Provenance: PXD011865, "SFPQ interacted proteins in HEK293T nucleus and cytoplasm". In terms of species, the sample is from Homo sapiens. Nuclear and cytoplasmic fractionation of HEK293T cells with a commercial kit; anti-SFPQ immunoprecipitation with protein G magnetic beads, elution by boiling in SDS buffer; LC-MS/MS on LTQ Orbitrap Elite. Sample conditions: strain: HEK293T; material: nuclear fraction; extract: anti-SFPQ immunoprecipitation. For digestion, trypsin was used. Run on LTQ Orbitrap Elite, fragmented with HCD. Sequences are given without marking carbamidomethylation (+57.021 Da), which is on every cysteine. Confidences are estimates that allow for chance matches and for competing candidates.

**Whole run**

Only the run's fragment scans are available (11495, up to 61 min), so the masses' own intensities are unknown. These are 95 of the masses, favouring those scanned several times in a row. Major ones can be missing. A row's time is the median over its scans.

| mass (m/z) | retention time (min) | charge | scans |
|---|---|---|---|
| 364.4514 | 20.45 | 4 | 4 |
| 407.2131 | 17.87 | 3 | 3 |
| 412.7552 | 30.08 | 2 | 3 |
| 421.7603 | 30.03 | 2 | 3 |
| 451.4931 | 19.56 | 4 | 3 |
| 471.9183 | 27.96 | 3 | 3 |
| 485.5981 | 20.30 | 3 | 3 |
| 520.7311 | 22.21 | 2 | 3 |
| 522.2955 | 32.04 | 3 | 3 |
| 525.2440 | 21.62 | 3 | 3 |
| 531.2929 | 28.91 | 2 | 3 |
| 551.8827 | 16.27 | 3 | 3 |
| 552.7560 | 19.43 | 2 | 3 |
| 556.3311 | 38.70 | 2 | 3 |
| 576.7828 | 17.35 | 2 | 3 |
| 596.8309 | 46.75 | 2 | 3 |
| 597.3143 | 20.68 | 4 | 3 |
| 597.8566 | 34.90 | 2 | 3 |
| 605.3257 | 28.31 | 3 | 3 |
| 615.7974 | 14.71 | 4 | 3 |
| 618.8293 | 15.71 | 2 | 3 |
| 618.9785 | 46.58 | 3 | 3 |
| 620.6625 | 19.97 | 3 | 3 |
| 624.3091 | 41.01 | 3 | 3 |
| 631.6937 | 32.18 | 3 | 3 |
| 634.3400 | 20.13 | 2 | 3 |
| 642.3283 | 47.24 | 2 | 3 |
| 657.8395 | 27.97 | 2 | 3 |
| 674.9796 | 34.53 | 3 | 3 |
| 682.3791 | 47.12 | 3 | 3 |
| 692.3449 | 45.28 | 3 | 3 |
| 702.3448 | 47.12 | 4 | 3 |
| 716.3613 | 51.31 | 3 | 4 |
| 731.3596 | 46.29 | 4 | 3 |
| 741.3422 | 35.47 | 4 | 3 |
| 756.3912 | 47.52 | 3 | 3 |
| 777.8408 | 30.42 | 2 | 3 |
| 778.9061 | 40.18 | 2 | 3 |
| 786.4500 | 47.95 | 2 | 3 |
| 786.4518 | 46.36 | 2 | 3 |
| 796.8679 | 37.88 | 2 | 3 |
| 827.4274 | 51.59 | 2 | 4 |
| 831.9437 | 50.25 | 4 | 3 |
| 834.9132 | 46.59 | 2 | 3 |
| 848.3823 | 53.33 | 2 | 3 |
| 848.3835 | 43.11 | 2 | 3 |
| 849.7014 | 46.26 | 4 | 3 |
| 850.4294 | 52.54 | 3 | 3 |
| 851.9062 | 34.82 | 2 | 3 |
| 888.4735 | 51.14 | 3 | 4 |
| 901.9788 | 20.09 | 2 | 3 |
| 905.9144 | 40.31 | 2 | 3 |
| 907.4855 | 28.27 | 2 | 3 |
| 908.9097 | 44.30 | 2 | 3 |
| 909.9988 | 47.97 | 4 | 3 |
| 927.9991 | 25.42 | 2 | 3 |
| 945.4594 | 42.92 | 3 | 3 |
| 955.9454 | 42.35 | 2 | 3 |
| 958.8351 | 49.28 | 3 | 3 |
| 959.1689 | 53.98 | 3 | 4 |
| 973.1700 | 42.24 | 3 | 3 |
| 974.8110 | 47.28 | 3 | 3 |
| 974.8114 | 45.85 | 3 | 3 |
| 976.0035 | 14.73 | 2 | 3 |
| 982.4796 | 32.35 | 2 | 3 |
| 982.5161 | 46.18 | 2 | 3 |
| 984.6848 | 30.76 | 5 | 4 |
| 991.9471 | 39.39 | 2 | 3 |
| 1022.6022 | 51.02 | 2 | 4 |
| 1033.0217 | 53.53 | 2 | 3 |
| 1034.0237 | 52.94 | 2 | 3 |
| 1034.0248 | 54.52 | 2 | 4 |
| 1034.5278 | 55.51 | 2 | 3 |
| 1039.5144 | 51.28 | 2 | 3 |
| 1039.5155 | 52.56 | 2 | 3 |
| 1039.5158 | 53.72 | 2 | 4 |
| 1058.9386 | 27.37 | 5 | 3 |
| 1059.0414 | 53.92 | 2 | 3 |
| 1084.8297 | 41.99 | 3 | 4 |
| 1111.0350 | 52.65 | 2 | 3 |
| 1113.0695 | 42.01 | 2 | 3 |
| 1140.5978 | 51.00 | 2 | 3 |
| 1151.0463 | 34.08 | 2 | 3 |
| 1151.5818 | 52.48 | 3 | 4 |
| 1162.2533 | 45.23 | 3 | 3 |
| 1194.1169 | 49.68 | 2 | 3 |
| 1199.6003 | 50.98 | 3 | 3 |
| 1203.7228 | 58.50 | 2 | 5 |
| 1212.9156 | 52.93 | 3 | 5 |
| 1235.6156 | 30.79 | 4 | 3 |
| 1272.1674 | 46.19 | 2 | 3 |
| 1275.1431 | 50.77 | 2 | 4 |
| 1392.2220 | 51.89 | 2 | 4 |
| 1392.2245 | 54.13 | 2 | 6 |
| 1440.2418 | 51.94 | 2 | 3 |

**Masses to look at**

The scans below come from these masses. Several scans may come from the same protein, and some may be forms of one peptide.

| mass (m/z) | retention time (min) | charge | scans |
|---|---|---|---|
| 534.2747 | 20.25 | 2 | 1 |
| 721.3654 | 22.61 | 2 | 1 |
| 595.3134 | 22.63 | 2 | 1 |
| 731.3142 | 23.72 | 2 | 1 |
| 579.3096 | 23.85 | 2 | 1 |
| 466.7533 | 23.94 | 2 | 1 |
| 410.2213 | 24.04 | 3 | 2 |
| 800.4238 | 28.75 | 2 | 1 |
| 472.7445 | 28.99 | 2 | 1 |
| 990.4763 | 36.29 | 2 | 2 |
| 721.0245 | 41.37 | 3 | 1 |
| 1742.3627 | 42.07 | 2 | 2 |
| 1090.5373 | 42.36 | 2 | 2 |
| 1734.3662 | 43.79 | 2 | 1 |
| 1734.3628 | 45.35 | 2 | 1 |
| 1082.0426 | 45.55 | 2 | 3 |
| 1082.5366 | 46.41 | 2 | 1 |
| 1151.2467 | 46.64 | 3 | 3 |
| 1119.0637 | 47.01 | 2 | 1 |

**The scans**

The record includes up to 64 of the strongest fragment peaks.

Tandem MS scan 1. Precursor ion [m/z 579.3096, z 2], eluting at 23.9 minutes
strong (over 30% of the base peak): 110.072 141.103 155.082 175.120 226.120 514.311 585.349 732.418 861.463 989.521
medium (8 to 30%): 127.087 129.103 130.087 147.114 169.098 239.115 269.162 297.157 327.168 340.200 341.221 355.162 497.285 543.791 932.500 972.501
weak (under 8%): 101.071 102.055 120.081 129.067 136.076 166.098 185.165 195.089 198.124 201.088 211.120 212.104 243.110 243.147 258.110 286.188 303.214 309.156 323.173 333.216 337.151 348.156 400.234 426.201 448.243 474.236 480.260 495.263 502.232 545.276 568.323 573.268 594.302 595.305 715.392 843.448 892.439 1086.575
Fragment matches:
- y1 +R, 175.120
- y2 +K, 303.214
- y4 +PN, 514.311
- y5 +A, 585.349
- y6 +F, 732.418
- y7 +E, 861.463
- y8 +A, 932.500
- y9 +G, 989.521
- y9^2, 495.263
- y10 +P, 1086.575
- y10^2, 543.791
- b2 +AP, 169.098
- b3 +G, 226.120
- b4 +A, 297.157
- b5 +E, 426.201
- b6 +F, 573.268
- y2-17, 286.188
- y3-17, 400.234
- y4-17, 497.285
- y5-17, 568.323
- y6-17, 715.392
- y7-18, 843.448
- y9-17, 972.501
- a2, 141.103
- a3, 198.124
- a4, 269.162
- a6, 545.276
- GA-28 internal, 101.071
- PG-28 internal, 127.087
- GA internal, 129.067
- PG internal, 155.082
- AE internal, 201.088
- PN internal, 212.104
- NK internal, 243.147
- GAE internal, 258.110
- PNK internal, 340.200
- AEF internal, 348.156
- PGAE internal, 355.162
- PGAEF internal, 502.232
- imm(E), 102.055
- imm(F), 120.081
Top hit: APGAEFAPNKR, firm, 99%
From: Non-POU domain-containing octamer-binding protein (NONO, Q15233)

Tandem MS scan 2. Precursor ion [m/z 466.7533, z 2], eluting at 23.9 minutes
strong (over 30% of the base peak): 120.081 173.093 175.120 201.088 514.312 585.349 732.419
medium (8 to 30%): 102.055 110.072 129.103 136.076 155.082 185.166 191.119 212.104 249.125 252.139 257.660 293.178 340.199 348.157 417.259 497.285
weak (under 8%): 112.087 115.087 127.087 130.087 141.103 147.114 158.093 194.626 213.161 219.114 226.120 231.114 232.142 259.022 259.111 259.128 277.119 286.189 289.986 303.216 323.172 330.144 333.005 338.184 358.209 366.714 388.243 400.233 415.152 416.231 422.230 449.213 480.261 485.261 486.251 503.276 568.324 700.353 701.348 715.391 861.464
Against scan 1, this peptide measures about 225.11 Da lighter. The peaks in common include scan 1's y1, y2, y4, y5, y6 and y7. Shifted by that mass: scan 1's b5 to 201.088 (b2 here), b6 to 348.157 (b3 here).
Fragment matches:
- y1 +R, 175.120
- y2 +K, 303.216
- y3 +N, 417.259
- y4 +P, 514.312
- y4^2, 257.660
- y5 +A, 585.349
- y5^2, 293.178
- y6 +F, 732.419
- y6^2, 366.714
- y7 +E, 861.464
- b2 +AE, 201.088
- b3 +F, 348.157
- y1-17, 158.093
- y2-17, 286.189
- y3-17, 400.233
- y4-17, 497.285
- y5-17, 568.324
- y6-17, 715.391
- y7-18^2, 422.230
- b3-18, 330.144
- a2, 173.093
- FA-28 internal, 191.119
- PN internal, 212.104
- FA internal, 219.114
- EF-28 internal, 249.125
- EF-18 internal, 259.111
- EF internal, 277.119
- PNK internal, 340.199
- imm(E), 102.055
- imm(R-17), 112.087
- imm(F), 120.081
Top hit: AEFAPNKR, firm, 99%
From: Non-POU domain-containing octamer-binding protein (NONO, Q15233)

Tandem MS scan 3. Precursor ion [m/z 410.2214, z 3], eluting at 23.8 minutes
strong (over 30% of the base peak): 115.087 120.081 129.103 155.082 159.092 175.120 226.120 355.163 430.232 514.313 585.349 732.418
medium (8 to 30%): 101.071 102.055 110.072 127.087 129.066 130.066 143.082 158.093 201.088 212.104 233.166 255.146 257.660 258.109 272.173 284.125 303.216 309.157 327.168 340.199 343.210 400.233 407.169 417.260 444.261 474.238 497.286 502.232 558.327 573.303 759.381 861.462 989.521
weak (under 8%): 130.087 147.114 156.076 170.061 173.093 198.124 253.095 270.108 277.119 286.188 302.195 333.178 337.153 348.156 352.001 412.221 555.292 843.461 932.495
Against scan 1, this peptide measures about 71.04 Da heavier. Recurring here: that scan's y1, y2, y4, y5, y6, y7, y8 and y9.
Fragment matches:
- y1 +R, 175.120
- y2 +K, 303.216
- y3 +N, 417.260
- y4 +P, 514.313
- y4^2, 257.660
- y5 +A, 585.349
- y6 +F, 732.418
- y7 +E, 861.462
- y8 +A, 932.495
- y9 +G, 989.521
- b2 +AA, 143.082
- y1-17, 158.093
- y2-17, 286.188
- y3-17, 400.233
- y4-17, 497.286
- a2, 115.087
- GA-28 internal, 101.071
- PG-28 internal, 127.087
- GA internal, 129.066
- PG internal, 155.082
- AE-28 internal, 173.093
- AE internal, 201.088
- PN internal, 212.104
- APG internal, 226.120
- GAE internal, 258.109
- EF internal, 277.119
- PNK internal, 340.199
- AEF internal, 348.156
- PGAE internal, 355.163
- PGAEF internal, 502.232
- imm(E), 102.055
- imm(F), 120.081
Top hit: AAPGAEFAPNKR, firm, 99%
From: Non-POU domain-containing octamer-binding protein (NONO, Q15233)
Likely co-fragmented peptide: M[Oxidation]ADHWETAPR, charge 3, m/z 410.52; its peaks: y2 272.173, y3 343.210, y4 444.261, y5 573.303, y6 759.381

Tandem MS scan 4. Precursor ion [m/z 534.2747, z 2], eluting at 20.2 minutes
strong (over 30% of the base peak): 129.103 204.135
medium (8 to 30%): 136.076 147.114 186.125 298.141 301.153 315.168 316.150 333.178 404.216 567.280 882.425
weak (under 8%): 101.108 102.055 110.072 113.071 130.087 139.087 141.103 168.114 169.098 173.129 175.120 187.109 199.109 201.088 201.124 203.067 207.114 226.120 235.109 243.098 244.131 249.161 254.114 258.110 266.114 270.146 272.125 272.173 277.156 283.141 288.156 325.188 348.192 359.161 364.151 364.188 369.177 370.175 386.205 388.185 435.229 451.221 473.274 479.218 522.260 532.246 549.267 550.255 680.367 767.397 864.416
Fragment matches:
- y1 +K, 147.114
- y2 +G, 204.135
- y3 +Q[Deamidated], 333.178
- y4 +A, 404.216
- y5 +Y, 567.280
- y6 +L, 680.367
- y7 +S, 767.397
- y8 +D, 882.425
- b2 +GK, 186.125
- b3 +D, 301.153
- b4 +S, 388.185
- b8, 864.416
- y1-18, 129.103
- y1-17, 130.087
- y2-17, 187.109
- y3-18, 315.168
- y3-17, 316.150
- y4-18, 386.205
- y5-17, 550.255
- b2-18, 168.114
- b2-17, 169.098
- b3-18, 283.141
- b4-18, 370.175
- SL-28 internal, 173.129
- AQ[Deamidated] internal, 201.088
- SL internal, 201.124
- DS internal, 203.067
- YA-28 internal, 207.114
- YA internal, 235.109
- KD internal, 244.131
- LY-28 internal, 249.161
- AQ[Deamidated]G internal, 258.110
- LY internal, 277.156
- LYA internal, 348.192
- YAQ[Deamidated] internal, 364.151
- SLY internal, 364.188
- SLYA internal, 435.229
- DSLY internal, 479.218
- imm(K), 101.108
- imm(Y), 136.076
Top hit: GKDSLYAQ[Deamidated]GK, firm, 99%
From: Large ribosomal subunit protein eL42 (RPL36A, P83881)

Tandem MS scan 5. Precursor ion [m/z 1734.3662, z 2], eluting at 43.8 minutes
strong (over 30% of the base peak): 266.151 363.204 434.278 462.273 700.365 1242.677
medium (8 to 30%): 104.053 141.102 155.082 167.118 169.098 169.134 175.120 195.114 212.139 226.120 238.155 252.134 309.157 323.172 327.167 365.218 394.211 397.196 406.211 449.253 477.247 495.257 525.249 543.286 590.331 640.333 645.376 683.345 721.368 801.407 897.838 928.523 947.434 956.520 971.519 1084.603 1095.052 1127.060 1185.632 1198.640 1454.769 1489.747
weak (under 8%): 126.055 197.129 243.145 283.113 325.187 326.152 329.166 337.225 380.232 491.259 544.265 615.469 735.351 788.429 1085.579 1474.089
Fragment matches:
- y1 +R, 175.120
- y6, 700.365
- y7 +T, 801.407
- y9 +GL, 971.519
- y10 +L, 1084.603
- y11 +T, 1185.632
- y12 +G, 1242.677
- y14 +PD, 1454.769
- y22^2, 1127.060
- b6, 525.249
- b8 +PV, 721.368
- y6-17, 683.345
- y22-64^2, 1095.052
- PAG internal, 226.120
- PPG internal, 252.134
- PPA internal, 266.151
- APPG internal, 323.172
- VPAG internal, 325.187
- MPP internal, 326.152
- PAGT internal, 327.167
- PPAP internal, 363.204
- PAPV internal, 365.218
- PPAPV internal, 462.273
- PAGTPA internal, 495.257
- imm(M), 104.053
Top hit: GAMPPAPVPAGTPAPPGPATMM[Oxidation]PDGTLGLTPPTTER, tentative, 45%; or GAMPPAPVPAGTPAPPGPATM[Oxidation]MPDGTLGLTPPTTER, tentative, 40%
Positional isomers that this scan does not fully resolve.
From: Non-POU domain-containing octamer-binding protein (NONO, Q15233)

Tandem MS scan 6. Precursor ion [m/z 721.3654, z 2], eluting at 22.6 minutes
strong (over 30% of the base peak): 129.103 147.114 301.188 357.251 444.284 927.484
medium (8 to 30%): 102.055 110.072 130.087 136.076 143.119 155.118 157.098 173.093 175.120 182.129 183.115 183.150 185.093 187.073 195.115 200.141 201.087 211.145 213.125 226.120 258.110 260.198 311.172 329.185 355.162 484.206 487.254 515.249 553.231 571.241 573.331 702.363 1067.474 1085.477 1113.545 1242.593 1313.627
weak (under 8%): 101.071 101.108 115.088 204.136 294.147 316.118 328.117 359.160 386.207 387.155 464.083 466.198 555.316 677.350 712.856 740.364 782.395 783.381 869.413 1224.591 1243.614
Fragment matches:
- y1 +K, 147.114
- y2 +L, 260.198
- y3 +P, 357.251
- y4 +S, 444.284
- y5 +E, 573.331
- y6 +E, 702.363
- y8 +PQ, 927.484
- y10 +GE, 1113.545
- y11 +E, 1242.593
- y12 +A, 1313.627
- b2 +KA, 200.141
- b3 +E, 329.185
- b4 +G, 386.207
- b5 +E, 515.249
- b7 +PQ, 740.364
- b8 +E, 869.413
- b10 +ES, 1085.477
- y1-18, 129.103
- y1-17, 130.087
- y5-18, 555.316
- y11-18, 1224.591
- b2-18, 182.129
- b2-17, 183.115
- b3-18, 311.172
- b10-18, 1067.474
- a1, 101.108
- a3, 301.188
- a5, 487.254
- prec-17^2, 712.856
- SP-28 internal, 157.098
- AE-28 internal, 173.093
- PL-28 internal, 183.150
- SP internal, 185.093
- EG internal, 187.073
- AE internal, 201.087
- PL internal, 211.145
- PQ internal, 226.120
- QE internal, 258.110
- EGE internal, 316.118
- EPQ internal, 355.162
- QEE internal, 387.155
- EPQE internal, 484.206
- PQEES internal, 571.241
- imm(Q), 101.071
- imm(E), 102.055
Top hit: KAEGEPQEESPLK, firm, 99%
From: Bcl-2-associated transcription factor 1 (BCLAF1, Q9NYF8)

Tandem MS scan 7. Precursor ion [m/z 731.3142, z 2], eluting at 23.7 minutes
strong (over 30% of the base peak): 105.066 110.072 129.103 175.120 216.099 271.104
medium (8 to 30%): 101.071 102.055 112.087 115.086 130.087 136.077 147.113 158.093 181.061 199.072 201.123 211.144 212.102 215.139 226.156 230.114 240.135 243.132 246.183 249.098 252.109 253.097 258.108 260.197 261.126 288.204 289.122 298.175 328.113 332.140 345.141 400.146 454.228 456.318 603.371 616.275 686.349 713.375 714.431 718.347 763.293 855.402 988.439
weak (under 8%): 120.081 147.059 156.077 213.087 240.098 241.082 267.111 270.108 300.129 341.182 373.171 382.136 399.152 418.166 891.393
Fragment matches:
- y2 +HD, 271.104
- y3 +E, 400.146
- y6 +DTF, 763.293
- y7 +K, 891.393
- y8 +P, 988.439
- b2 +SQ, 216.099
- b3 +E, 345.141
- y2-18, 253.097
- y3-18, 382.136
- b2-17, 199.072
- b3-17, 328.113
- PKD internal, 341.182
- PKDTFE internal, 718.347
- imm(Q), 101.071
- imm(E), 102.055
- imm(H), 110.072
- imm(F), 120.081
Top hit: SQEEPKDTFEHD, firm, 99%
From: Bcl-2-associated transcription factor 1 (BCLAF1, Q9NYF8)

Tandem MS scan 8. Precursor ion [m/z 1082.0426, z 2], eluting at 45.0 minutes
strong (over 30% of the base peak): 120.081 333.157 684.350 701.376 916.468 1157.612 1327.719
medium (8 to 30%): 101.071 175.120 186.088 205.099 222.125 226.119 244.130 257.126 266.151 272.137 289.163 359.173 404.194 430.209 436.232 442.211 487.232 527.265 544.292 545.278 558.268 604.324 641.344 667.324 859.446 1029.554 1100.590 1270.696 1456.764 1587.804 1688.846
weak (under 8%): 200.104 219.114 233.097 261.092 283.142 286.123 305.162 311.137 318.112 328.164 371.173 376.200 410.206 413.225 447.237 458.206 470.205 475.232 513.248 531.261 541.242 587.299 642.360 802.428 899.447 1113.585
Fragment matches:
- y1 +R, 175.120
- y2 +N, 289.163
- y3 +F, 436.232
- y5 +PA, 604.324
- y6 +P, 701.376
- y7 +T, 802.428
- y8 +G, 859.446
- y9 +G, 916.468
- y10 +I, 1029.554
- y11 +A, 1100.590
- y12 +G, 1157.612
- y13 +I, 1270.696
- y14 +G, 1327.719
- y15 +E, 1456.764
- y16 +M, 1587.804
- y17 +T, 1688.846
- b2 +FG, 205.099
- b3 +Q, 333.157
- b4 +A, 404.194
- b5 +A, 475.232
- y2-17, 272.137
- y5-17, 587.299
- y6-17, 684.350
- y9-17, 899.447
- b5-17, 458.206
- b6-18, 558.268
- a3, 305.162
- a4, 376.200
- a5, 447.237
- GQ internal, 186.088
- QA internal, 200.104
- AF internal, 219.114
- AAT-18 internal, 226.119
- TM internal, 233.097
- AAT internal, 244.130
- GQA internal, 257.126
- ME internal, 261.092
- PPA internal, 266.151
- MEG internal, 318.112
- GQAA internal, 328.164
- PAFN internal, 430.209
- PPAFN internal, 527.265
- imm(Q), 101.071
- imm(F), 120.081
Top hit: FGQAATMEGIGAIGGTPPAFNR, firm, 99%
From: Non-POU domain-containing octamer-binding protein (NONO, Q15233)

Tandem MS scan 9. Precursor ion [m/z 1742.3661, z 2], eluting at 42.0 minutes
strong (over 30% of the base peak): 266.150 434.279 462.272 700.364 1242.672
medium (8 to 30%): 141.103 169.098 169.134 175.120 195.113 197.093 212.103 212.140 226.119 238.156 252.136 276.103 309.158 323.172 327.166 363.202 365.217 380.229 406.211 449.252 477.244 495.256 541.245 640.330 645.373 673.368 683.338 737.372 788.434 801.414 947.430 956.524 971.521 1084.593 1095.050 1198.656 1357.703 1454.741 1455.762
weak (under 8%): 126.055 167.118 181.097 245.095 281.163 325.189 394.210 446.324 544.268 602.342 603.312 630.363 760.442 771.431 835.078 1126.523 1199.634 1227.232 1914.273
Fragment matches:
- y1 +R, 175.120
- y5, 603.312
- y6 +P, 700.364
- y7 +T, 801.414
- y9 +GL, 971.521
- y10 +L, 1084.593
- y12 +GT, 1242.672
- y13 +D, 1357.703
- y14 +P, 1454.741
- b3 +GAM[Oxidation], 276.103
- b6 +PPA, 541.245
- b8 +PV, 737.372
- y6-17, 683.338
- b3-64, 212.103
- b4-64, 309.158
- b5-64, 406.211
- b6-64, 477.244
- b8-64, 673.368
- PAG internal, 226.119
- PPG internal, 252.136
- PPA internal, 266.150
- APPG internal, 323.172
- VPAG internal, 325.189
- PAGT internal, 327.166
- PPAP internal, 363.202
- PAPV internal, 365.217
- PPAPV internal, 462.272
- PAGTPA internal, 495.256
Top hit: GAM[Oxidation]PPAPVPAGTPAPPGPATM[Oxidation]MPDGTLGLTPPTTER, tentative, 50%; or GAM[Oxidation]PPAPVPAGTPAPPGPATMM[Oxidation]PDGTLGLTPPTTER, tentative, 40%
Positional isomers that this scan does not fully resolve.
From: Non-POU domain-containing octamer-binding protein (NONO, Q15233)

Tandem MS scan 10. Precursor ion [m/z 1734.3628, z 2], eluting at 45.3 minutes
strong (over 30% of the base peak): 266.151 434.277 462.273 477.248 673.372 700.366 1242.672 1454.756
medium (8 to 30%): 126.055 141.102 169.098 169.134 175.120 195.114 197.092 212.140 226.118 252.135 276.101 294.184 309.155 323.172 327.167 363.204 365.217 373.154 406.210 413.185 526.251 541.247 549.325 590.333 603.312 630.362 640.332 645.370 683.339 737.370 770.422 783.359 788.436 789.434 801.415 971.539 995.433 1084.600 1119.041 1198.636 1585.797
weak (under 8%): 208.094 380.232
Fragment matches:
- y1 +R, 175.120
- y5, 603.312
- y6 +P, 700.366
- y7 +T, 801.415
- y10 +LGL, 1084.600
- y12 +GT, 1242.672
- y14 +PD, 1454.756
- y15 +M, 1585.797
- b3 +GAM[Oxidation], 276.101
- b4 +P, 373.154
- b6 +PA, 541.247
- b8 +PV, 737.370
- y6-17, 683.339
- b4-64, 309.155
- b5-64, 406.210
- b6-64, 477.248
- b8-64, 673.372
- b9-64, 770.422
- PAG internal, 226.118
- PPG internal, 252.135
- PPA internal, 266.151
- PVP internal, 294.184
- APPG internal, 323.172
- PAGT internal, 327.167
- PPAP internal, 363.204
- PAPV internal, 365.217
- AM[Oxidation]PP internal, 413.185
- PPAPV internal, 462.273
- PPTTE internal, 526.251
Top hit: GAM[Oxidation]PPAPVPAGTPAPPGPATMMPDGTLGLTPPTTER, good, 90%
From: Non-POU domain-containing octamer-binding protein (NONO, Q15233)

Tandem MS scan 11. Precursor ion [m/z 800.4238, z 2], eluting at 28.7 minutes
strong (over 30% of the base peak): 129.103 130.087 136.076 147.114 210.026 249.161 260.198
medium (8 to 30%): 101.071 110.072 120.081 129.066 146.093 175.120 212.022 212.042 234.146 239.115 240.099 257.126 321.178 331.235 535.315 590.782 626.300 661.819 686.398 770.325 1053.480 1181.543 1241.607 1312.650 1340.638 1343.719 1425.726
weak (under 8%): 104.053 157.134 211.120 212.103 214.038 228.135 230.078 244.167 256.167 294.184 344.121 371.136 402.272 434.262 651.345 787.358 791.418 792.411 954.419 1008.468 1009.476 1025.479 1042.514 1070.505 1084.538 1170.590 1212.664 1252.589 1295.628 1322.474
Fragment matches:
- y1 +K, 147.114
- y2 +L, 260.198
- y3 +A, 331.235
- y4 +A, 402.272
- y11, 1212.664
- y12 +M, 1343.719
- b2 +QQ, 257.126
- b6, 787.358
- b9 +PSV, 1070.505
- b12 +QAA, 1340.638
- y1-18, 129.103
- y1-17, 130.087
- b2-18, 239.115
- b2-17, 240.099
- b3-17, 371.136
- b6-17, 770.325
- b8-17, 954.419
- b9-17, 1053.480
- b10-17, 1181.543
- b10-18^2, 590.782
- b11-17, 1252.589
- b11-18^2, 626.300
- b12-18^2, 661.819
- a1, 101.071
- a9, 1042.514
- a12, 1312.650
- prec-18^2, 791.418
- AAL internal, 256.167
- imm(M), 104.053
Top hit: QQMENRPSVQAALK, firm, 99%
From: Chromatin target of PRMT1 protein (CHTOP, Q9Y3Y2)

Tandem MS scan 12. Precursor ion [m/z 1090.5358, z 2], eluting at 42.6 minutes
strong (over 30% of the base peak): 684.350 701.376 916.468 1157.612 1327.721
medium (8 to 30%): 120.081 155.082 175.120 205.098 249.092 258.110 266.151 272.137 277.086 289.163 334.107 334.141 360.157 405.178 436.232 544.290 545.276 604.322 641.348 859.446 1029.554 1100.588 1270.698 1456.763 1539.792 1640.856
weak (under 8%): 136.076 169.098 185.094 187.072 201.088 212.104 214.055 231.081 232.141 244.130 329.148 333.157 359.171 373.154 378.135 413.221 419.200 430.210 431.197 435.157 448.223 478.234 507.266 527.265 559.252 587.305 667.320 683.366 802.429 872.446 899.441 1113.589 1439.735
Against scan 8, the neutral mass is about 16.99 Da heavier. Shared peaks include scan 8's y8, y9, y10, y11, y12, y13, y14 and y15.
Fragment matches:
- y1 +R, 175.120
- y2 +N, 289.163
- y3 +F, 436.232
- y4 +A, 507.266
- y5 +P, 604.322
- y6 +P, 701.376
- y7 +T, 802.429
- y8 +G, 859.446
- y9 +G, 916.468
- y10 +I, 1029.554
- y11 +A, 1100.588
- y12 +G, 1157.612
- y13 +I, 1270.698
- y14 +G, 1327.721
- y15 +E, 1456.763
- b2 +FG, 205.098
- b3 +Q[Deamidated], 334.141
- b4 +A, 405.178
- y2-17, 272.137
- y6-17, 684.350
- y9-17, 899.441
- y15-17, 1439.735
- y16-64, 1539.792
- y17-64, 1640.856
- b6-18, 559.252
- PA internal, 169.098
- GQ[Deamidated] internal, 187.072
- Q[Deamidated]A internal, 201.088
- TM[Oxidation]-18 internal, 231.081
- AAT internal, 244.130
- TM[Oxidation] internal, 249.092
- GQ[Deamidated]A internal, 258.110
- PPA internal, 266.151
- M[Oxidation]E internal, 277.086
- GQ[Deamidated]AA internal, 329.148
- AFN internal, 333.157
- M[Oxidation]EG internal, 334.107
- TM[Oxidation]E internal, 378.135
- PPAF internal, 413.221
- PAFN internal, 430.210
- TM[Oxidation]EG internal, 435.157
- PPAFN internal, 527.265
- imm(F), 120.081
Top hit: FGQ[Deamidated]AATM[Oxidation]EGIGAIGGTPPAFNR, firm, 98%
From: Non-POU domain-containing octamer-binding protein (NONO, Q15233)

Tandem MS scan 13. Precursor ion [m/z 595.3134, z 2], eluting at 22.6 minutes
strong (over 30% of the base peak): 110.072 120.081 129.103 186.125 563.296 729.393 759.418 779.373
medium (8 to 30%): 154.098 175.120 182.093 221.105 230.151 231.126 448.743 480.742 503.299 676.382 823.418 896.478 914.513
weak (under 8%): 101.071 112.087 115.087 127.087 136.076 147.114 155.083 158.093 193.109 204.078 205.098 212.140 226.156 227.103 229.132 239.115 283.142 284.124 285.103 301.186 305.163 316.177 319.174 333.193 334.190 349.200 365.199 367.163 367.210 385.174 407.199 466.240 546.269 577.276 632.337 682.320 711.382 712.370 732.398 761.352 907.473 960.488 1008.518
Fragment matches:
- y1 +R, 175.120
- y4 +SGF, 466.240
- y5 +P, 563.296
- y6 +L, 676.382
- y7 +M[Oxidation], 823.418
- y8^2 +H, 480.742
- b2 +TK, 230.151
- b3 +H, 367.210
- y1-17, 158.093
- y2-17, 305.163
- y5-17, 546.269
- y7-64, 759.418
- y8-64, 896.478
- y8-64^2, 448.743
- b2-18, 212.140
- b3-18, 349.200
- imm(H), 110.072
- imm(R-17), 112.087
- imm(F), 120.081
Top hit: TKHM[Oxidation]LPSGFR, firm, 98%
From: Large ribosomal subunit protein eL32 (RPL32, P62910)

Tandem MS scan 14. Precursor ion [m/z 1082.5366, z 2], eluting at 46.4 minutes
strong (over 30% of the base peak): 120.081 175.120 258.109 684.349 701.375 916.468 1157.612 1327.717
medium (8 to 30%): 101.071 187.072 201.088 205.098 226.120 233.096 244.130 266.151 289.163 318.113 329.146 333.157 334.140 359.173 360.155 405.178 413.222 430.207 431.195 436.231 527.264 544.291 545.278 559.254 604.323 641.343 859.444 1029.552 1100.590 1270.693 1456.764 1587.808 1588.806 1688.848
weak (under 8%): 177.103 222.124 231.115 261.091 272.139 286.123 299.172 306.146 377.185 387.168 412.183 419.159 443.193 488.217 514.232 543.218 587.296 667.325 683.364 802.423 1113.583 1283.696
Compared with scan 8, this peptide measures about 0.99 Da heavier. Shared peaks include that scan's y10, y11, y12, y13, y14, y15, y16 and y17. Moved by the same mass: scan 8's b3 to 334.140, b4 to 405.178.
Fragment matches:
- y1 +R, 175.120
- y2 +N, 289.163
- y3 +F, 436.231
- y5 +PA, 604.323
- y6 +P, 701.375
- y7 +T, 802.423
- y8 +G, 859.444
- y9 +G, 916.468
- y10 +I, 1029.552
- y11 +A, 1100.590
- y12 +G, 1157.612
- y13 +I, 1270.693
- y14 +G, 1327.717
- y15 +E, 1456.764
- y16 +M, 1587.808
- y17 +T, 1688.848
- b2 +FG, 205.098
- b3 +Q[Deamidated], 334.140
- b4 +A, 405.178
- y2-17, 272.139
- y5-17, 587.296
- y6-17, 684.349
- b4-18, 387.168
- b6-18, 559.254
- a2, 177.103
- a3, 306.146
- a4, 377.185
- GQ[Deamidated] internal, 187.072
- Q[Deamidated]A internal, 201.088
- AAT-18 internal, 226.120
- TM internal, 233.096
- AAT internal, 244.130
- GQ[Deamidated]A internal, 258.109
- ME internal, 261.091
- PPA internal, 266.151
- GIGA internal, 299.172
- MEG internal, 318.113
- GQ[Deamidated]AA internal, 329.146
- AFN internal, 333.157
- PPAF internal, 413.222
- TMEG internal, 419.159
- PAFN internal, 430.207
- MEGI internal, 431.195
- PPAFN internal, 527.264
- imm(F), 120.081
- y16 isotope, 1588.806
Top hit: FGQ[Deamidated]AATMEGIGAIGGTPPAFNR, firm, 98%
From: Non-POU domain-containing octamer-binding protein (NONO, Q15233)

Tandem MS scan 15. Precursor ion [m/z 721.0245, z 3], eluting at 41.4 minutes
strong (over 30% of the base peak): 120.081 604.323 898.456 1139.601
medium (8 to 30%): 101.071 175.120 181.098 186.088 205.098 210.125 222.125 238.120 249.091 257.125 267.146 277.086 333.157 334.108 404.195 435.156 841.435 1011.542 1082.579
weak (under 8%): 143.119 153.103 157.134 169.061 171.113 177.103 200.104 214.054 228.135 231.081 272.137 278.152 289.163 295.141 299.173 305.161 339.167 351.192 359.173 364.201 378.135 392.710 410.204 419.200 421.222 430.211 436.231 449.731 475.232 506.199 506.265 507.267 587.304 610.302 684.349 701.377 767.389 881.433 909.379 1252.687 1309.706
Against scan 8, this peptide measures about 2.02 Da lighter. The peaks in common include scan 8's b3, b4, b5, y1, y2, y3, y5 and y6.
Fragment matches:
- y1 +R, 175.120
- y2 +N, 289.163
- y3 +F, 436.231
- y4 +A, 507.267
- y5 +P, 604.323
- y6 +P, 701.377
- y6^2, 351.192
- y7^2 +T[Dehydrated], 392.710
- y8 +G, 841.435
- y8^2, 421.222
- y9 +G, 898.456
- y9^2, 449.731
- y10 +I, 1011.542
- y11 +A, 1082.579
- y12 +G, 1139.601
- y13 +I, 1252.687
- y14 +G, 1309.706
- b2 +FG, 205.098
- b3 +Q, 333.157
- b4 +A, 404.195
- b5 +A, 475.232
- b9, 909.379
- y2-17, 272.137
- y6-17, 684.349
- y7-17, 767.389
- y9-17, 881.433
- a2, 177.103
- a3, 305.161
- GI-28 internal, 143.119
- T[Dehydrated]P-28 internal, 153.103
- GI internal, 171.113
- T[Dehydrated]P internal, 181.098
- GQ internal, 186.088
- QA internal, 200.104
- GIG internal, 228.135
- TM[Oxidation]-18 internal, 231.081
- GT[Dehydrated]P internal, 238.120
- TM[Oxidation] internal, 249.091
- GQA internal, 257.125
- M[Oxidation]E internal, 277.086
- T[Dehydrated]PP internal, 278.152
- GGT[Dehydrated]P internal, 295.141
- GIGA internal, 299.173
- M[Oxidation]EG internal, 334.108
- TM[Oxidation]E internal, 378.135
- PAFN internal, 430.211
- TM[Oxidation]EG internal, 435.156
- imm(Q), 101.071
- imm(F), 120.081
Top hit: FGQAATM[Oxidation]EGIGAIGGT[Dehydrated]PPAFNR, good, 90%
From: Non-POU domain-containing octamer-binding protein (NONO, Q15233)

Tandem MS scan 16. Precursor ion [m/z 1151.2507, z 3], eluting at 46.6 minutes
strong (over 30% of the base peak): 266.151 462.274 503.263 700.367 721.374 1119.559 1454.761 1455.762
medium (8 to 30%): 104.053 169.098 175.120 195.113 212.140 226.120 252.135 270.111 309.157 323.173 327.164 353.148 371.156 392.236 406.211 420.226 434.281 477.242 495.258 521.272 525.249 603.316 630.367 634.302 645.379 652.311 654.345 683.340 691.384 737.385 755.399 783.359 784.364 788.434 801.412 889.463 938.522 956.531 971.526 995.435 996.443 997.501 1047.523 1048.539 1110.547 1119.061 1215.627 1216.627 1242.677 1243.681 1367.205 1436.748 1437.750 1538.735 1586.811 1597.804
Compared with scan 10, the neutral mass is about 15.98 Da lighter. Shared peaks include scan 10's y1, y5, y6, y7, y12 and y14. Moved by the same mass: scan 10's b8 to 721.374.
Fragment matches:
- y1 +R, 175.120
- y5, 603.316
- y6 +P, 700.367
- y7 +T, 801.412
- y9 +GL, 971.526
- y12 +GTL, 1242.677
- y14 +PD, 1454.761
- y22^2, 1119.061
- b6, 525.249
- b8 +PV, 721.374
- b10 +PA, 889.463
- b12 +GT, 1047.523
- b14 +PA, 1215.627
- y6-17, 683.340
- y14-18, 1436.748
- y14-17, 1437.750
- y22-17^2, 1110.547
- PAG internal, 226.120
- PPG internal, 252.135
- PPA internal, 266.151
- PDG internal, 270.111
- APPG internal, 323.173
- PDGT internal, 371.156
- PAPPG internal, 420.226
- PPAPV internal, 462.274
- PAGTPA internal, 495.258
- PPGPAT internal, 521.272
- imm(M), 104.053
- y22^2 isotope, 1119.559
- b14 isotope, 1216.627
- y12 isotope, 1243.681
- y14 isotope, 1455.762
Top hit: GAMPPAPVPAGTPAPPGPATMMPDGTLGLTPPTTER, good, 90%
From: Non-POU domain-containing octamer-binding protein (NONO, Q15233)

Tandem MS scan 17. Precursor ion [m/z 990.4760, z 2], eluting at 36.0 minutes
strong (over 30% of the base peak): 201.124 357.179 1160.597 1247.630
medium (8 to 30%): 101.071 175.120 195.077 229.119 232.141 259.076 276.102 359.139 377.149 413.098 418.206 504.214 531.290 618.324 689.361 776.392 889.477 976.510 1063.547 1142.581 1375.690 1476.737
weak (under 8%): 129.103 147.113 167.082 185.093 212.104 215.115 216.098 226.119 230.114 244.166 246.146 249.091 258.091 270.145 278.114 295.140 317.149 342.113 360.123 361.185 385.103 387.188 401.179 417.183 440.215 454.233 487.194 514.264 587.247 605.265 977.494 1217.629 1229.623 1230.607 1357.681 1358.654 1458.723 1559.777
Fragment matches: none
Top hit: unknown

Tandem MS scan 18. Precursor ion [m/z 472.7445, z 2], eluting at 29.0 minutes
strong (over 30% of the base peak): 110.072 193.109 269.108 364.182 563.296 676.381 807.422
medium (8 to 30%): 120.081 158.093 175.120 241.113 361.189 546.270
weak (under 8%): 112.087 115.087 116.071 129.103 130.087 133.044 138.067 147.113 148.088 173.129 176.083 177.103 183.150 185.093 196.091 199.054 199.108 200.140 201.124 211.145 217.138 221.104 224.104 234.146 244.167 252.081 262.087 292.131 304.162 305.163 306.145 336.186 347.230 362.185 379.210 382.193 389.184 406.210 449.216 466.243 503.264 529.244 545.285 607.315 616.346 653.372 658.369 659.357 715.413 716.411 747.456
Compared with scan 13, this peptide measures about 245.14 Da lighter. Shared peaks include scan 13's y1, y4, y5 and y6.
Fragment matches:
- y1 +R, 175.120
- y3 +GF, 379.210
- y4 +S, 466.243
- y5 +P, 563.296
- y6 +L, 676.381
- y7 +M, 807.422
- b2 +HM, 269.108
- b3 +L, 382.193
- y1-17, 158.093
- y2-17, 305.163
- y3-17, 362.185
- y4-17, 449.216
- y5-18, 545.285
- y5-17, 546.270
- y6-18, 658.369
- y6-17, 659.357
- b3-18, 364.182
- a2, 241.113
- LP-28 internal, 183.150
- PS internal, 185.093
- LP internal, 211.145
- SGF internal, 292.131
- PSGF internal, 389.184
- imm(H), 110.072
- imm(R-17), 112.087
- imm(F), 120.081
Top hit: HMLPSGFR, firm, 99%
From: Large ribosomal subunit protein eL32 (RPL32, P62910)

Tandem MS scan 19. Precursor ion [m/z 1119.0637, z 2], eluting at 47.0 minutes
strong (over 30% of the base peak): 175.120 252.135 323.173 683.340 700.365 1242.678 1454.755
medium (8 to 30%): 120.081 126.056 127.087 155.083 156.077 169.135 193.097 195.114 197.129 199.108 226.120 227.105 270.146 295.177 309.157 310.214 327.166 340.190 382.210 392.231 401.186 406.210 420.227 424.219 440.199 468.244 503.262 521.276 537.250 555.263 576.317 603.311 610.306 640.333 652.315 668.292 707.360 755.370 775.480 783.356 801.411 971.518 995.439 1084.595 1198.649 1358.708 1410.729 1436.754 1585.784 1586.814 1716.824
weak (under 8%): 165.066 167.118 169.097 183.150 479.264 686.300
Relative to scan 16, this peptide measures about 1214.62 Da lighter. The peaks in common include that scan's y1, y5, y6, y7, y9, y12 and y14.
Fragment matches:
- y1 +R, 175.120
- y5, 603.311
- y6 +P, 700.365
- y7 +T, 801.411
- y9 +GL, 971.518
- y10 +L, 1084.595
- y12 +GT, 1242.678
- y14 +PD, 1454.755
- y15 +M, 1585.784
- y16 +M, 1716.824
- b2 +PP, 195.114
- b3 +G, 252.135
- b5 +PA, 420.227
- b6 +T, 521.276
- b7 +M, 652.315
- b8 +M, 783.356
- b10 +PD, 995.439
- y6-17, 683.340
- y14-18, 1436.754
- b6-18, 503.262
- a2, 167.118
- a5, 392.231
- PG-28 internal, 127.087
- PG internal, 155.083
- PA internal, 169.097
- TP internal, 199.108
- GPA internal, 226.120
- PAT internal, 270.146
- PGPA internal, 323.173
- GPAT internal, 327.166
- PATM internal, 401.186
- PGPAT internal, 424.219
- PGPATM internal, 555.263
Top hit: PPGPATMMPDGTLGLTPPTTER, good, 90%
From: Non-POU domain-containing octamer-binding protein (NONO, Q15233)

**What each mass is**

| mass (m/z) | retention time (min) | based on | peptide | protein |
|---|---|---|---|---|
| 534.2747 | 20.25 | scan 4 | GKDSLYAQ[Deamidated]GK | RPL36A |
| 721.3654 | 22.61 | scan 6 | KAEGEPQEESPLK | BCLAF1 |
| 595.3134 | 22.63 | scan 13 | TKHM[Oxidation]LPSGFR | RPL32 |
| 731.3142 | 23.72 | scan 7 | SQEEPKDTFEHD | BCLAF1 |
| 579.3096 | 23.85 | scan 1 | APGAEFAPNKR | NONO |
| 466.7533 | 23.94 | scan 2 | AEFAPNKR | NONO |
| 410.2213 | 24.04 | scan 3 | AAPGAEFAPNKR | NONO |
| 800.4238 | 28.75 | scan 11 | QQMENRPSVQAALK | CHTOP |
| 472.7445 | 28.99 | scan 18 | HMLPSGFR | RPL32 |
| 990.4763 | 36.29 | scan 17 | unknown | - |
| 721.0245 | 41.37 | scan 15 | FGQAATM[Oxidation]EGIGAIGGT[Dehydrated]PPAFNR | NONO |
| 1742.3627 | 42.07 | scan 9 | GAM[Oxidation]PPAPVPAGTPAPPGPATM[Oxidation]MPDGTLGLTPPTTER (site uncertain) | NONO |
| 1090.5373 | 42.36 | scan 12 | FGQ[Deamidated]AATM[Oxidation]EGIGAIGGTPPAFNR | NONO |
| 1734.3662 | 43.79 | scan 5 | GAMPPAPVPAGTPAPPGPATMM[Oxidation]PDGTLGLTPPTTER (site uncertain) | NONO |
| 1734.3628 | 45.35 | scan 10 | GAM[Oxidation]PPAPVPAGTPAPPGPATMMPDGTLGLTPPTTER | NONO |
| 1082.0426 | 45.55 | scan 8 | FGQAATMEGIGAIGGTPPAFNR | NONO |
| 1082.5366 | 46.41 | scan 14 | FGQ[Deamidated]AATMEGIGAIGGTPPAFNR | NONO |
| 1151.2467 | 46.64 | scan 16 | GAMPPAPVPAGTPAPPGPATMMPDGTLGLTPPTTER | NONO |
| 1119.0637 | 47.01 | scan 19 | PPGPATMMPDGTLGLTPPTTER | NONO |

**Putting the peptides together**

- Scans 1, 2, 3, 5, 8, 9, 10, 12, 14, 15, 16 and 19: 6 peptides of Non-POU domain-containing octamer-binding protein (NONO, Q15233). These scans cover residues 399-468 of its 471 residues.
- Scans 6 and 7: 2 peptides of Bcl-2-associated transcription factor 1 (BCLAF1, Q9NYF8). These scans cover residues 168-180 and 183-194 of its 920 residues.
- Scans 13 and 18: 2 peptides of Large ribosomal subunit protein eL32 (RPL32, P62910). These scans cover residues 66-75 of its 135 residues.